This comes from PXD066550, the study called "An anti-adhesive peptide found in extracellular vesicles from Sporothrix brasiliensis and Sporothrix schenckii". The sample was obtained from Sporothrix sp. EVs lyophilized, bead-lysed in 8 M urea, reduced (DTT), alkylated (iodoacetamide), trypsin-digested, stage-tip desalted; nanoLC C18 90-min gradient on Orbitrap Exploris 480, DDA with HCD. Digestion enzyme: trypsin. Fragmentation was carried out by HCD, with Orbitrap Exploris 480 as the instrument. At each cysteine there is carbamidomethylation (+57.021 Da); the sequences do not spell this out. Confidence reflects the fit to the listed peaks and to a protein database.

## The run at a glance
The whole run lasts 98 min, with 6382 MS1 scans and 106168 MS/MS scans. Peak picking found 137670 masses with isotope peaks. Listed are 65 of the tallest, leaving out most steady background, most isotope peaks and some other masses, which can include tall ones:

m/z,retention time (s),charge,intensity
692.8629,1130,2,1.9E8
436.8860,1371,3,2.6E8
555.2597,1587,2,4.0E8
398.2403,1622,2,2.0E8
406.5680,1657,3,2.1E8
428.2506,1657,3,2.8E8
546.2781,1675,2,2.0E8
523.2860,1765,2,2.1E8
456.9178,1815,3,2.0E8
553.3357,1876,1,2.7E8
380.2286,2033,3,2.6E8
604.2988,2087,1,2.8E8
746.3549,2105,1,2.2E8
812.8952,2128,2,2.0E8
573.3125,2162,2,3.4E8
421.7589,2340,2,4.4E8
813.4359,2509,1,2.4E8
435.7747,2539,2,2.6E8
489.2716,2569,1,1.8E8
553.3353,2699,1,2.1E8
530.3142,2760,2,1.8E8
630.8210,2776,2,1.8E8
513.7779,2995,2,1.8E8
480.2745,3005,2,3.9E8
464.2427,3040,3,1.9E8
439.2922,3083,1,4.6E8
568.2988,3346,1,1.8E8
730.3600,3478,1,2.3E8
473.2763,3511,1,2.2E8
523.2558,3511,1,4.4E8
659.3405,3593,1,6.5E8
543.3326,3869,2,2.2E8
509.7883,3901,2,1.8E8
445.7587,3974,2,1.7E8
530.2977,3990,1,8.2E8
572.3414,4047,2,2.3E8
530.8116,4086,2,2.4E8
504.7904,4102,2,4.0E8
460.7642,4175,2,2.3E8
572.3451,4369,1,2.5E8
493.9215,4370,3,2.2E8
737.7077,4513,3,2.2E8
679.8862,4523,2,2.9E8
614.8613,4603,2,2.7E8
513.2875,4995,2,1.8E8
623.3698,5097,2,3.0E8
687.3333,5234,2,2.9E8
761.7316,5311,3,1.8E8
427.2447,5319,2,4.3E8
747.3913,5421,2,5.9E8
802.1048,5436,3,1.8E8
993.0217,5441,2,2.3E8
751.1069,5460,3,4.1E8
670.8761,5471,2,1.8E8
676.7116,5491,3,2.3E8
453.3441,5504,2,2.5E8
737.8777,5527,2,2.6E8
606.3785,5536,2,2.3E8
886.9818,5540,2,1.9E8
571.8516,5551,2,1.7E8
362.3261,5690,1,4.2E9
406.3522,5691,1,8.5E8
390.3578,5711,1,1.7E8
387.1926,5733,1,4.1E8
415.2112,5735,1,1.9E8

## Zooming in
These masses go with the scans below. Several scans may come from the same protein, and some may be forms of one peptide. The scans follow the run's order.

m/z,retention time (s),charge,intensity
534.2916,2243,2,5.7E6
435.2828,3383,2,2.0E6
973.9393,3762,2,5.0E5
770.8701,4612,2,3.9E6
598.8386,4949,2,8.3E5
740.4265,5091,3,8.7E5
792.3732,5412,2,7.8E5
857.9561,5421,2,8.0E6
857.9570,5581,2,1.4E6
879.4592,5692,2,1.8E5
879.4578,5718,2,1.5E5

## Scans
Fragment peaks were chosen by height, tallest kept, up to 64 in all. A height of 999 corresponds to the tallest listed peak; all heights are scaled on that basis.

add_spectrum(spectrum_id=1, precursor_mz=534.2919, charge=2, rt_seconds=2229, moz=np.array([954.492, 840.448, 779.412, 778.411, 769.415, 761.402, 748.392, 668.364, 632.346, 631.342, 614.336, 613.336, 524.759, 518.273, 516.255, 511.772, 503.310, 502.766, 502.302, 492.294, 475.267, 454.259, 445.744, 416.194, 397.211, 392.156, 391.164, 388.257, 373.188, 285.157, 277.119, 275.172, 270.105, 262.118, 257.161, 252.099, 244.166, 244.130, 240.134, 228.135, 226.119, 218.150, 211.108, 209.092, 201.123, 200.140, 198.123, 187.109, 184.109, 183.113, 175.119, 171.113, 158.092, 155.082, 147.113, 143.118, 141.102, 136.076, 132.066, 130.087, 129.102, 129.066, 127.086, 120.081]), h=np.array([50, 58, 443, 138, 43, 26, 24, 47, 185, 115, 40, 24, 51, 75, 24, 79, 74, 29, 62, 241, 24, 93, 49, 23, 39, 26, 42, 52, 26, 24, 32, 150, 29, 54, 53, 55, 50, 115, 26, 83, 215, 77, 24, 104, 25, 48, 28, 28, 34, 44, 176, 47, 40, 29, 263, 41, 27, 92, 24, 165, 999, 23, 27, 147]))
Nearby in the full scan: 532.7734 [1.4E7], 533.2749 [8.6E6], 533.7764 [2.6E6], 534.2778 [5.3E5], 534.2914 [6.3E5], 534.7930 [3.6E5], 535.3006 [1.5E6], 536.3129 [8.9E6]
Peaks accounted for:
* 147.113 = y1 +K
* 397.211 = y3 +SY
* 668.364 = y6 +GTL
* 769.415 = y7 +T
* 840.448 = y8 +A
* 954.492 = y9 +N
* 228.135 = b2 +IN
* 129.102 = y1-18
* 130.087 = y1-17
* 211.108 = b2-17
* 200.140 = a2
* 136.076 = imm. Y
Proposed peptides:
  INATGTLSYK [very strong]

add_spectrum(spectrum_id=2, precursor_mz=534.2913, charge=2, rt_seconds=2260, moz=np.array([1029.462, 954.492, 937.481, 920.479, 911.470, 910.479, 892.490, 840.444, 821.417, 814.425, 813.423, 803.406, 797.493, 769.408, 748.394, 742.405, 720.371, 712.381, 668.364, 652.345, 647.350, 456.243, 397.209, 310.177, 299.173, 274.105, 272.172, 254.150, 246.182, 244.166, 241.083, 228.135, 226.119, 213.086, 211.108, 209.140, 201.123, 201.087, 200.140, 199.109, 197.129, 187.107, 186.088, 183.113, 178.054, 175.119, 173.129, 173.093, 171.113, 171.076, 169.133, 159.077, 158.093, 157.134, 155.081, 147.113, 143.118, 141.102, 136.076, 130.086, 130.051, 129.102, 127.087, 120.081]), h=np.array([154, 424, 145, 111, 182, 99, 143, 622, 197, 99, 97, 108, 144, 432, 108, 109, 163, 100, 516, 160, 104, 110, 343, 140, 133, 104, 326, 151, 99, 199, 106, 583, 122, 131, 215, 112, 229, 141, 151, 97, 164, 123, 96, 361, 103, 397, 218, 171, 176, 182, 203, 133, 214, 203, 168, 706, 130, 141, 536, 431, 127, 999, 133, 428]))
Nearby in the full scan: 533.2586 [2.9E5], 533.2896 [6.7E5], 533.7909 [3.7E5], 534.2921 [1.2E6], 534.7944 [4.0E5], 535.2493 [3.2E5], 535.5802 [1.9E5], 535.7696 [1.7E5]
The same precursor as scan 1. Shared peaks include that scan's b2, y1, y3, y6, y7, y8 and y9.
Peaks accounted for:
* 147.113 = y1 +K
* 310.177 = y2 +Y
* 397.209 = y3 +S
* 668.364 = y6 +GTL
* 769.408 = y7 +T
* 840.444 = y8 +A
* 954.492 = y9 +N
* 228.135 = b2 +IN
* 299.173 = b3 +A
* 129.102 = y1-18
* 130.086 = y1-17
* 211.108 = b2-17
* 200.140 = a2
* 136.076 = imm. Y
Proposed peptides:
  INATGTLSYK [very strong]

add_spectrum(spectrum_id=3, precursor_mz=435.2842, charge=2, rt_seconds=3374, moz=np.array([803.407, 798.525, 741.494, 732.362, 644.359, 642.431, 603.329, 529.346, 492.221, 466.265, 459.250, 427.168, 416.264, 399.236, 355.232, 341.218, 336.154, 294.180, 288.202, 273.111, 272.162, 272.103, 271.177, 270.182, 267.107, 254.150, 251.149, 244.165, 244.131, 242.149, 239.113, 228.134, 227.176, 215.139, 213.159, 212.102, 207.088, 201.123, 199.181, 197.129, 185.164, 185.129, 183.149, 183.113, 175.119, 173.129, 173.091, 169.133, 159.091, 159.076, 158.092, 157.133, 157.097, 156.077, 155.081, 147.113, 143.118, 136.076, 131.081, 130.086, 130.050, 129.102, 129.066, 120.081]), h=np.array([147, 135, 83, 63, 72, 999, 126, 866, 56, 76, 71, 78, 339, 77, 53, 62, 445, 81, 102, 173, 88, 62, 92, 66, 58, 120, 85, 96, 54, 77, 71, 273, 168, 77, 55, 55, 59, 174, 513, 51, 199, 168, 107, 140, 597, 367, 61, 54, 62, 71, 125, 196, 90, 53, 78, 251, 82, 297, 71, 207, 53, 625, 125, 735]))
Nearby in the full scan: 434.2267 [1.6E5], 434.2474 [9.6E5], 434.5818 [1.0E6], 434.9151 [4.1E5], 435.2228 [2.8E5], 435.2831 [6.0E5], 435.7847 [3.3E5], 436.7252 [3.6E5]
Peaks accounted for:
* 175.119 = y1 +R
* 288.202 = y2 +L
* 416.264 = y3 +Q
* 529.346 = y4 +L
* 642.431 = y5 +L
* 741.494 = y6 +V
* 228.134 = b2 +QV
* 341.218 = b3 +L
* 158.092 = y1-17
* 271.177 = y2-17
* 399.236 = y3-17
* 355.232 = int. LLQ
Proposed peptides:
  QVLLQLR [very strong]

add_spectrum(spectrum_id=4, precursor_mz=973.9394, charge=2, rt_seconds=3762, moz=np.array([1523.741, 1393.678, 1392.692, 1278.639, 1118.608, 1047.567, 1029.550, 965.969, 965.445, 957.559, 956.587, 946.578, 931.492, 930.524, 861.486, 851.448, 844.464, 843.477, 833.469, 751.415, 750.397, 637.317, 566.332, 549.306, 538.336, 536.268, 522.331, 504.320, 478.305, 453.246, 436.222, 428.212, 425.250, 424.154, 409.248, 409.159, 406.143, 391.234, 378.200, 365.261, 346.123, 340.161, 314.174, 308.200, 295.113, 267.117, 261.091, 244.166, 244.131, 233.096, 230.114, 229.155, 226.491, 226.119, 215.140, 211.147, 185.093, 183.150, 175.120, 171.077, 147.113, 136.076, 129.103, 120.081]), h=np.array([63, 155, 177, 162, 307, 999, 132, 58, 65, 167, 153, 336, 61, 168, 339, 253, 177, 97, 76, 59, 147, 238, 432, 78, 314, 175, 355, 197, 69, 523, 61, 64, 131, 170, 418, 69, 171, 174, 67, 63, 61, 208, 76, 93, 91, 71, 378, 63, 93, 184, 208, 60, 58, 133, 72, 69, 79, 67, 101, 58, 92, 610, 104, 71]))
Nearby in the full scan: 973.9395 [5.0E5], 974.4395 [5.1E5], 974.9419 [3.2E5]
Peaks accounted for:
* 147.113 = y1 +K
* 378.200 = y4 +SGS
* 536.268 = y6 +GT
* 637.317 = y7 +T
* 750.397 = y8 +L
* 851.448 = y9 +T
* 1047.567 = y11 +PV
* 1118.608 = y12 +A
* 1278.639 = y13 +C
* 1392.692 = y14 +N
* 1523.741 = y15 +M
* 261.091 = b2 +EM
* 424.154 = b3 +Y
* 129.103 = y1-18
* 1029.550 = y11-18
* 406.143 = b3-18
* 233.096 = a2
* 136.076 = imm. Y
Proposed peptides:
  EMYMNCAPVTLTGTSGSK [very strong]

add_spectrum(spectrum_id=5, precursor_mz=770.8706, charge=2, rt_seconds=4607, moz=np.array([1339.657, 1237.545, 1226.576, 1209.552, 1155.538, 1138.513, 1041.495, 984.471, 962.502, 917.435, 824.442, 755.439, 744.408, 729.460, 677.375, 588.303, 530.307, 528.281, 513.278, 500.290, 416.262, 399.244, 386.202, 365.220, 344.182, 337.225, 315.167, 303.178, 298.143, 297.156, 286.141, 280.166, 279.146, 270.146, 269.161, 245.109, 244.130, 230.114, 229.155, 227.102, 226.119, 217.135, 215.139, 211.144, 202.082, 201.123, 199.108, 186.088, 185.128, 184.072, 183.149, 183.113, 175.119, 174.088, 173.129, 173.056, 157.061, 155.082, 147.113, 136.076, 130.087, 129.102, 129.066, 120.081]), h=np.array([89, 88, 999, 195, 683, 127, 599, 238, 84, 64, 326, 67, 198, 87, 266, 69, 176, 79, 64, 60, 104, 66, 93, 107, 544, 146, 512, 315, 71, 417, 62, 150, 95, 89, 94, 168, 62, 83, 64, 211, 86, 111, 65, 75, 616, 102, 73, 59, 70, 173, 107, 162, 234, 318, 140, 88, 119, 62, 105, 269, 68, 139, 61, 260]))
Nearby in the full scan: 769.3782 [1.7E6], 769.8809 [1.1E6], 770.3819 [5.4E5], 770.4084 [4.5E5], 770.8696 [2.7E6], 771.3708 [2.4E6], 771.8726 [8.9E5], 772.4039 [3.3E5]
Peaks accounted for:
* 175.119 = y1 +R
* 303.178 = y3 +GA
* 416.262 = y4 +I
* 530.307 = y5 +N
* 677.375 = y6 +F
* 824.442 = y7 +F
* 984.471 = y8 +C
* 1041.495 = y9 +G
* 1155.538 = y10 +N
* 1226.576 = y11 +A
* 1339.657 = y12 +I
* 202.082 = b2 +NS
* 315.167 = b3 +I
* 386.202 = b4 +A
* 513.278 = y5-17
* 1138.513 = y10-17
* 1209.552 = y11-17
* 184.072 = b2-18
* 297.156 = b3-18
* 298.143 = b3-17
* 174.088 = a2
* 129.066 = int. GA
* 173.129 = int. SI-28
* 183.113 = int. SI-18
* 185.128 = int. IA
* 186.088 = int. AN
* 201.123 = int. SI
* 120.081 = imm. F
Proposed peptides:
  NSIANGCFFNIGAR [weak]
  NSIANGCFFNLGAR [weak]

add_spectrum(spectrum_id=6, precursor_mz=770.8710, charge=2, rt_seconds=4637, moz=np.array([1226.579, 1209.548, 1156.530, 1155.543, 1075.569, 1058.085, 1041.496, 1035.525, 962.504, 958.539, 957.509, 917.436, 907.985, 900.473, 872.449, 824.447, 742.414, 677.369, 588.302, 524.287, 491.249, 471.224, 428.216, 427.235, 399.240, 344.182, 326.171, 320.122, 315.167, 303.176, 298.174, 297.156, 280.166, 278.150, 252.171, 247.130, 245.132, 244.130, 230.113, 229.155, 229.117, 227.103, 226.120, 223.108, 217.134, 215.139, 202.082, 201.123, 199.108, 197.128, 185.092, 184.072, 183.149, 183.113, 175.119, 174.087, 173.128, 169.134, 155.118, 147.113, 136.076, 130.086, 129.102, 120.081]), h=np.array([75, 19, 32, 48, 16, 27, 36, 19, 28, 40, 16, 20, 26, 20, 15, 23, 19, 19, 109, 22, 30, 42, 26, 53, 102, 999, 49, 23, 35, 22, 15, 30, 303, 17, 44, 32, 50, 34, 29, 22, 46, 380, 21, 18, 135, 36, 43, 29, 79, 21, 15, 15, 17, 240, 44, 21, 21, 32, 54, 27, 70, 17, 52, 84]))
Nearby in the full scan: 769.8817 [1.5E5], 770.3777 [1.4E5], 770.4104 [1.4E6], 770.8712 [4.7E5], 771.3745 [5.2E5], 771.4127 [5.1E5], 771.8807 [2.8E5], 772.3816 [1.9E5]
Peaks accounted for:
* 175.119 = y1 +R
* 303.176 = y3 +GA
* 677.369 = y6 +FNI
* 824.447 = y7 +F
* 1041.496 = y9 +GC
* 1155.543 = y10 +N
* 1226.579 = y11 +A
* 202.082 = b2 +NS
* 315.167 = b3 +I
* 399.240 = y4-17
* 1209.548 = y11-17
* 184.072 = b2-18
* 297.156 = b3-18
* 174.087 = a2
* 120.081 = imm. F
Proposed peptides:
  NSIANGCFFNIGAR [weak]
  NSIANGCFFNLGAR [weak]

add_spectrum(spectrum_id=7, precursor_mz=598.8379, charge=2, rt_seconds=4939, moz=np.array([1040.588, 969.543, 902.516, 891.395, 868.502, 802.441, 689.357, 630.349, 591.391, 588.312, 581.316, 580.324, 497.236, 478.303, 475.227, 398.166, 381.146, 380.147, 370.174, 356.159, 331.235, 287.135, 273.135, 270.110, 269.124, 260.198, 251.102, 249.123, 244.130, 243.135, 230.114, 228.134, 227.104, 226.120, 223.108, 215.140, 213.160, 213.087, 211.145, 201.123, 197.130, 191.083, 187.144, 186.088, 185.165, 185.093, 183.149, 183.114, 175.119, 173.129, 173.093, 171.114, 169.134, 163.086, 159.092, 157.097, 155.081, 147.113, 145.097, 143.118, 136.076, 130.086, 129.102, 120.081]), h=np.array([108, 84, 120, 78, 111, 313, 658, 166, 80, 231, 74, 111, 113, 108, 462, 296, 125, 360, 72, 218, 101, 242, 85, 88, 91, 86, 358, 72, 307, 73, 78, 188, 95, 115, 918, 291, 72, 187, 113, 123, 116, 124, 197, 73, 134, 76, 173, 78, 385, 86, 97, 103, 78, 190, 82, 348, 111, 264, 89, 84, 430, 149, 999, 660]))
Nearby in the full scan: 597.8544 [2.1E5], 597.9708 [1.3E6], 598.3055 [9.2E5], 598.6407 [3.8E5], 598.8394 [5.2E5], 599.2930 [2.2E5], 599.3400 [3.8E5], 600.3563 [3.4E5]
Peaks accounted for:
* 147.113 = y1 +K
* 260.198 = y2 +L
* 331.235 = y3 +A
* 478.303 = y4 +F
* 591.391 = y5 +L
* 868.502 = y7 +NY
* 969.543 = y8 +T
* 1040.588 = y9 +A
* 157.097 = b2 +GV
* 228.134 = b3 +A
* 130.086 = y1-17
* 129.102 = a2
* 269.124 = int. ATN-18
* 287.135 = int. ATN
* 120.081 = imm. F
* 136.076 = imm. Y
Proposed peptides:
  GVATNYLFALK [very strong]

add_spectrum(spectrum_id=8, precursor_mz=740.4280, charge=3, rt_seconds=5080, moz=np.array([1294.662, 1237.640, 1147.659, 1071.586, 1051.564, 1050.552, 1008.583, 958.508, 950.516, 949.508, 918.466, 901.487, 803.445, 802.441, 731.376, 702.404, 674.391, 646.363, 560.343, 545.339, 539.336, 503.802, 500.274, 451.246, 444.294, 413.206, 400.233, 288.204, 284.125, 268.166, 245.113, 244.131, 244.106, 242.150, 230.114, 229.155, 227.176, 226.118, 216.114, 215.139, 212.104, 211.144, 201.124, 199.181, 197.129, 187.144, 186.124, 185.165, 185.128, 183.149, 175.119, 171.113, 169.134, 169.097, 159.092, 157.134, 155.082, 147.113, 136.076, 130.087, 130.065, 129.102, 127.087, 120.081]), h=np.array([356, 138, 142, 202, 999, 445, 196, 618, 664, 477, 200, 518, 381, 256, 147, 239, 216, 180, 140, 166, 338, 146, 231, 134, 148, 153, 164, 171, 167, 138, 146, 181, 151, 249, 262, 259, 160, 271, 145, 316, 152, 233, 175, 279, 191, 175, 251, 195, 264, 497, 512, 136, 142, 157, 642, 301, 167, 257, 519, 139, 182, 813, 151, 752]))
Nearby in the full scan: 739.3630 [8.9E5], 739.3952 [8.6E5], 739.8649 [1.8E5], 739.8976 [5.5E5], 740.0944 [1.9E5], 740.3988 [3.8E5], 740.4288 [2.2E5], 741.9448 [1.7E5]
Peaks accounted for:
* 175.119 = y1 +R
* 646.363 = y6
* 901.487 = y9 +PGT
* 451.246 = y9^2+
* 958.508 = y10 +G
* 1071.586 = y11 +I
* 211.144 = b2 +LP
* 413.206 = b4 +SD
* 1147.659 = b11
* 183.149 = a2
* 212.104 = int. GPG
* 268.166 = int. IGP
* 120.081 = imm. F
Proposed peptides:
  LPSDPSKPVILIGPGTGVAPFR isolated at M+1 [strong]

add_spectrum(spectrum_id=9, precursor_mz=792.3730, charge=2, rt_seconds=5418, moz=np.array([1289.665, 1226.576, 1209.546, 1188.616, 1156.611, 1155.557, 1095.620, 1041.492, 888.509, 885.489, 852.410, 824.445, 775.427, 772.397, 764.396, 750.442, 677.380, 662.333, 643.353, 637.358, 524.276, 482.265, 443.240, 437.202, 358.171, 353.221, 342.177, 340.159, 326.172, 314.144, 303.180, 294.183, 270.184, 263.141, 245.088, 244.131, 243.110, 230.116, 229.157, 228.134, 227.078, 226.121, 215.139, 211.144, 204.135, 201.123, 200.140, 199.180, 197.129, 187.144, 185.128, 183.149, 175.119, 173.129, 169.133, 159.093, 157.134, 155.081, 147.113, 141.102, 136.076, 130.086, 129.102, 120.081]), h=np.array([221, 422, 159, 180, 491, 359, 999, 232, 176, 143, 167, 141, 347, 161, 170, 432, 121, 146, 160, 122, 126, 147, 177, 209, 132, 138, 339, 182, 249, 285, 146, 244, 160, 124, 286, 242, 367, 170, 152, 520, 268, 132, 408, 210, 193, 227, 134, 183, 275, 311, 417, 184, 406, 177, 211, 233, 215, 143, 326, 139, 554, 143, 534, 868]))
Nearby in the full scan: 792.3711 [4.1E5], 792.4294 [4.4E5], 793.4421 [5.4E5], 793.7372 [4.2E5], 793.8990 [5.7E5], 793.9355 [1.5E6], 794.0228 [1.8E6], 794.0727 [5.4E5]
Peaks accounted for:
* 175.119 = y1 +R
* 303.180 = y3 +GA
* 677.380 = y6 +FNI
* 824.445 = y7 +F
* 1041.492 = y9 +GC
* 1155.557 = y10 +N
* 1226.576 = y11 +A
* 245.088 = b2 +[Carbamyl]-NS
* 358.171 = b3 +I
* 1209.546 = y11-17
* 227.078 = b2-18
* 340.159 = b3-18
* 243.110 = int. ANG
* 120.081 = imm. F
Proposed peptides:
  [Carbamyl]-NSIANGCFFNIGAR [weak]
  [Carbamyl]-NSIANGCFFNLGAR [weak]

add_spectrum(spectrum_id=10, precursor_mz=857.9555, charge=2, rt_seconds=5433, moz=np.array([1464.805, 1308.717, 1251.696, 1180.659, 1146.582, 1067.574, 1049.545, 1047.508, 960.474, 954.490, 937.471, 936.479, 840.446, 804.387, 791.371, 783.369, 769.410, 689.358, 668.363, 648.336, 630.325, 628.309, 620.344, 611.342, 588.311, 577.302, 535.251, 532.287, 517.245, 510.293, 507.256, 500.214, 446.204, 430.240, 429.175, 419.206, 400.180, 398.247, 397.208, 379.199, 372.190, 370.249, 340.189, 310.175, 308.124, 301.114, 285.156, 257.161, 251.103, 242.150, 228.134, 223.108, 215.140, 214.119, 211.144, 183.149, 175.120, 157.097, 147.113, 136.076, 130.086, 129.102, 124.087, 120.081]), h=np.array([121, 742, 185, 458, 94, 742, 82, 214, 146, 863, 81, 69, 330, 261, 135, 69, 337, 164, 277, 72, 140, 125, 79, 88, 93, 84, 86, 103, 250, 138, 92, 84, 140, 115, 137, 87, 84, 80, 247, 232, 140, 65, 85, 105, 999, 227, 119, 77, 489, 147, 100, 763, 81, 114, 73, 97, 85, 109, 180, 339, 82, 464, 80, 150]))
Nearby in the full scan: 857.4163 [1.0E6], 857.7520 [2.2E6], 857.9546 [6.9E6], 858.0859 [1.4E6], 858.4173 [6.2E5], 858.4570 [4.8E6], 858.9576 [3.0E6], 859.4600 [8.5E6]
Against scan 1, this peptide measures about 647.33 Da heavier. The peaks in common include that scan's y1, y3, y6, y7, y8 and y9.
Peaks accounted for:
* 147.113 = y1 +K
* 310.175 = y2 +Y
* 397.208 = y3 +S
* 510.293 = y4 +L
* 611.342 = y5 +T
* 668.363 = y6 +G
* 769.410 = y7 +T
* 840.446 = y8 +A
* 954.490 = y9 +N
* 1067.574 = y10 +I
* 1180.659 = y11 +L
* 1251.696 = y12 +A
* 1308.717 = y13 +G
* 1464.805 = y15 +GV
* 251.103 = b2 +SY
* 308.124 = b3 +G
* 535.251 = b6 +VGA
* 648.336 = b7 +L
* 129.102 = y1-18
* 130.086 = y1-17
* 379.199 = y3-18
* 936.479 = y9-18
* 937.471 = y9-17
* 446.204 = b5-18
* 517.245 = b6-18
* 630.325 = b7-18
* 223.108 = a2
* 507.256 = a6
* 620.344 = a7
* 157.097 = int. GV
* 214.119 = int. GVG
* 215.140 = int. TL
* 228.134 = int. IN
* 242.150 = int. GAL
* 285.156 = int. GVGA
* 136.076 = imm. Y
Proposed peptides:
  SYGVGALINATGTLSYK [very strong]

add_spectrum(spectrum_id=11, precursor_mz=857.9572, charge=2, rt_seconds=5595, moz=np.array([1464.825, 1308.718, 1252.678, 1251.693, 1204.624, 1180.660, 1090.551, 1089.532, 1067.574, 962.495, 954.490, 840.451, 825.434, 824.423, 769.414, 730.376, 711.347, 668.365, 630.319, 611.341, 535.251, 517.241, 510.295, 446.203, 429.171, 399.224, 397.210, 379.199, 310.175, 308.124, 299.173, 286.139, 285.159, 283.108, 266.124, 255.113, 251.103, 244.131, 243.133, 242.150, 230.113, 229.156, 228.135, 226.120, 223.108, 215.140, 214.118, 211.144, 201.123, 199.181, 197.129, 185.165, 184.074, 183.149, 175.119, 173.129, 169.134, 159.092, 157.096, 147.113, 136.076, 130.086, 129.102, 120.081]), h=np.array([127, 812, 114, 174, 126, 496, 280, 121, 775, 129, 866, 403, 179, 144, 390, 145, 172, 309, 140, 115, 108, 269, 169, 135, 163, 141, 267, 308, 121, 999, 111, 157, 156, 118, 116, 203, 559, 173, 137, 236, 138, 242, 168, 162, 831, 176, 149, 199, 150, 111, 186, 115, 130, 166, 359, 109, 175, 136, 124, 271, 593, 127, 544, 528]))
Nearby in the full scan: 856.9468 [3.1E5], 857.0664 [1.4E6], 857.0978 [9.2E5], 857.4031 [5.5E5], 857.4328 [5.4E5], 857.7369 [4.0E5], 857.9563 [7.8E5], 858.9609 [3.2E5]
The same precursor as scan 10, but 3 min later. The peaks in common include that scan's y6, y7, y8, y9, y10, y11, y12 and y13.
Peaks accounted for:
* 147.113 = y1 +K
* 310.175 = y2 +Y
* 397.210 = y3 +S
* 510.295 = y4 +L
* 611.341 = y5 +T
* 668.365 = y6 +G
* 769.414 = y7 +T
* 840.451 = y8 +A
* 954.490 = y9 +N
* 1067.574 = y10 +I
* 1180.660 = y11 +L
* 1251.693 = y12 +A
* 1308.718 = y13 +G
* 251.103 = b2 +SY
* 308.124 = b3 +G
* 535.251 = b6 +VGA
* 129.102 = y1-18
* 130.086 = y1-17
* 379.199 = y3-18
* 446.203 = b5-18
* 517.241 = b6-18
* 630.319 = b7-18
* 223.108 = a2
* 157.096 = int. GV
* 173.129 = int. LS-28
* 197.129 = int. TL-18
* 201.123 = int. LS
* 214.118 = int. GVG
* 215.140 = int. TL
* 228.135 = int. IN
* 230.113 = int. ATG
* 242.150 = int. GAL
* 285.159 = int. GVGA
* 299.173 = int. INA
* 136.076 = imm. Y
Proposed peptides:
  SYGVGALINATGTLSYK [very strong]

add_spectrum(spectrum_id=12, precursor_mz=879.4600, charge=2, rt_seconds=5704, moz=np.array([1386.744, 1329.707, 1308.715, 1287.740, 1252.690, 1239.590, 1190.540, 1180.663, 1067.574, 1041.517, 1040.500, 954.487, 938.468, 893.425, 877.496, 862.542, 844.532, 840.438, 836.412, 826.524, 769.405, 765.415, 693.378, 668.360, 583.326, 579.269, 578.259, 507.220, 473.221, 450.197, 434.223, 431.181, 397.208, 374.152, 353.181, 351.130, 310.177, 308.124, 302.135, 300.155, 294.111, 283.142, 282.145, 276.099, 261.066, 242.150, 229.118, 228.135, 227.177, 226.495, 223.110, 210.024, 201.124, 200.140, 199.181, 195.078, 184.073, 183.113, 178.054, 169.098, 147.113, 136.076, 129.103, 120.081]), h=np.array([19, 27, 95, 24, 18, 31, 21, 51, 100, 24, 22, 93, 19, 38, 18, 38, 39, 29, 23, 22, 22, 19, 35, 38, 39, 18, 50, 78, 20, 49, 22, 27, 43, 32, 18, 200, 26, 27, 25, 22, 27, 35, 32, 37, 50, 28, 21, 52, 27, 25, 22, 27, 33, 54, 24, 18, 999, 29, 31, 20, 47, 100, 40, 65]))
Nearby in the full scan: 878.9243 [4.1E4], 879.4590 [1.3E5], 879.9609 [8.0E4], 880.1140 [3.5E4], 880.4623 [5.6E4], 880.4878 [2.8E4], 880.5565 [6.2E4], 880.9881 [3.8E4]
Compared with scan 11, the neutral mass is about 43.01 Da heavier. The peaks in common include scan 11's y3, y6, y7, y8, y9, y10, y11 and y13. Moved by the same mass: that scan's b2 to 294.111, b3 to 351.130, b6 to 578.259.
Peaks accounted for:
* 147.113 = y1 +K
* 310.177 = y2 +Y
* 397.208 = y3 +S
* 668.360 = y6 +GTL
* 769.405 = y7 +T
* 840.438 = y8 +A
* 954.487 = y9 +N
* 1067.574 = y10 +I
* 1180.663 = y11 +L
* 1308.715 = y13 +GA
* 294.111 = b2 +[Carbamyl]-SY
* 351.130 = b3 +G
* 450.197 = b4 +V
* 507.220 = b5 +G
* 578.259 = b6 +A
* 129.103 = y1-18
* 276.099 = b2-18
* 228.135 = int. VGA
* 242.150 = int. GAL
* 136.076 = imm. Y
Proposed peptides:
  [Carbamyl]-SYGVGALINATGTLSYK [strong]

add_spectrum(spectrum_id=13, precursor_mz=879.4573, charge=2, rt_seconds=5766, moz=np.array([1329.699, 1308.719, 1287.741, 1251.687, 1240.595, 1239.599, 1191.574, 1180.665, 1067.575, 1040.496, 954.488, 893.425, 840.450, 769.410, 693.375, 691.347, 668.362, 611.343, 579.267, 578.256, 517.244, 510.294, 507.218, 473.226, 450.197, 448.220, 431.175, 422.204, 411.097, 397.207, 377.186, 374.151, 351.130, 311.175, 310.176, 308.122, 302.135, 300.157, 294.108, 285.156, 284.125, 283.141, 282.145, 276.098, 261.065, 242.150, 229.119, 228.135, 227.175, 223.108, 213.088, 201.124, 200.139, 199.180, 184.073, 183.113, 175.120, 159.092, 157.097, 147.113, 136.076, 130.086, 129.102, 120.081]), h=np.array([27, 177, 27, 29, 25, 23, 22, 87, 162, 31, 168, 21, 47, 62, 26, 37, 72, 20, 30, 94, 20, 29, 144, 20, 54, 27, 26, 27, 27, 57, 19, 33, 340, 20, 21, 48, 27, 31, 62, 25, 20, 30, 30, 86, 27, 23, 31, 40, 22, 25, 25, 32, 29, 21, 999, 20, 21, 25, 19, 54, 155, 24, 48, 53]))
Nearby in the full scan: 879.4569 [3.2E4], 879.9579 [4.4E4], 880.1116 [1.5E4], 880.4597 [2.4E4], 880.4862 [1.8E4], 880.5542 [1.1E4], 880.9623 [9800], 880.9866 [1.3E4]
Same precursor as scan 12. Shared peaks include that scan's y3, y6, y7, y8, y9, y10, y11 and y13.
Peaks accounted for:
* 147.113 = y1 +K
* 310.176 = y2 +Y
* 397.207 = y3 +S
* 510.294 = y4 +L
* 611.343 = y5 +T
* 668.362 = y6 +G
* 769.410 = y7 +T
* 840.450 = y8 +A
* 954.488 = y9 +N
* 1067.575 = y10 +I
* 1180.665 = y11 +L
* 1251.687 = y12 +A
* 1308.719 = y13 +G
* 294.108 = b2 +[Carbamyl]-SY
* 351.130 = b3 +G
* 450.197 = b4 +V
* 507.218 = b5 +G
* 578.256 = b6 +A
* 691.347 = b7 +L
* 129.102 = y1-18
* 130.086 = y1-17
* 276.098 = b2-18
* 422.204 = a4
* 157.097 = int. GV
* 183.113 = int. LS-18
* 199.180 = int. LI-28
* 200.139 = int. IN-28
* 201.124 = int. LS
* 227.175 = int. LI
* 228.135 = int. IN
* 242.150 = int. GAL
* 285.156 = int. GVGA
* 136.076 = imm. Y
Proposed peptides:
  [Carbamyl]-SYGVGALINATGTLSYK [strong]

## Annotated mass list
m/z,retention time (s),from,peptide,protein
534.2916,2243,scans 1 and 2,INATGTLSYK,DUF1761-domain-containing protein (A0ABP0AQ60)
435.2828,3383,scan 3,QVLLQLR,MSN5
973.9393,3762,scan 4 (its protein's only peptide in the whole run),EMYMNCAPVTLTGTSGSK,Lytic polysaccharide monooxygenase (A0ABP0DX75) (rests on one peptide)
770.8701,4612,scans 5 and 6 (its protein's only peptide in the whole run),NSIANGCFFNIGAR (I or L uncertain),"Mannan endo-1,6-alpha-mannosidase (A0ABP0B8E4) (rests on one peptide)"
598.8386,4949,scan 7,GVATNYLFALK,cprA
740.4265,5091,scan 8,LPSDPSKPVILIGPGTGVAPFR isolated at M+1,cprA
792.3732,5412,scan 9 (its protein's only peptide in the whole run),[Carbamyl]-NSIANGCFFNIGAR (I or L uncertain),"Mannan endo-1,6-alpha-mannosidase (A0ABP0B8E4) (rests on one peptide)"
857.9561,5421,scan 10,SYGVGALINATGTLSYK,DUF1761-domain-containing protein (A0ABP0AQ60)
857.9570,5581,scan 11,SYGVGALINATGTLSYK,DUF1761-domain-containing protein (A0ABP0AQ60)
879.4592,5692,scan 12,[Carbamyl]-SYGVGALINATGTLSYK,DUF1761-domain-containing protein (A0ABP0AQ60)
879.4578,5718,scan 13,[Carbamyl]-SYGVGALINATGTLSYK,DUF1761-domain-containing protein (A0ABP0AQ60)

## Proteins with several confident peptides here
- Scans 1, 2, 10, 11, 12 and 13: 2 peptides of DUF1761-domain-containing protein (SEUCBS140593_000476, A0ABP0AQ60, Sporothrix eucalyptigena). These scans cover residues 73-89 of its 150 residues.
- Scans 7 and 8: 2 peptides of NADPH--cytochrome P450 reductase (cprA, A0ABP0AXX8, Sporothrix eucalyptigena). These scans cover residues 483-493 and 534-555 of its 724 residues.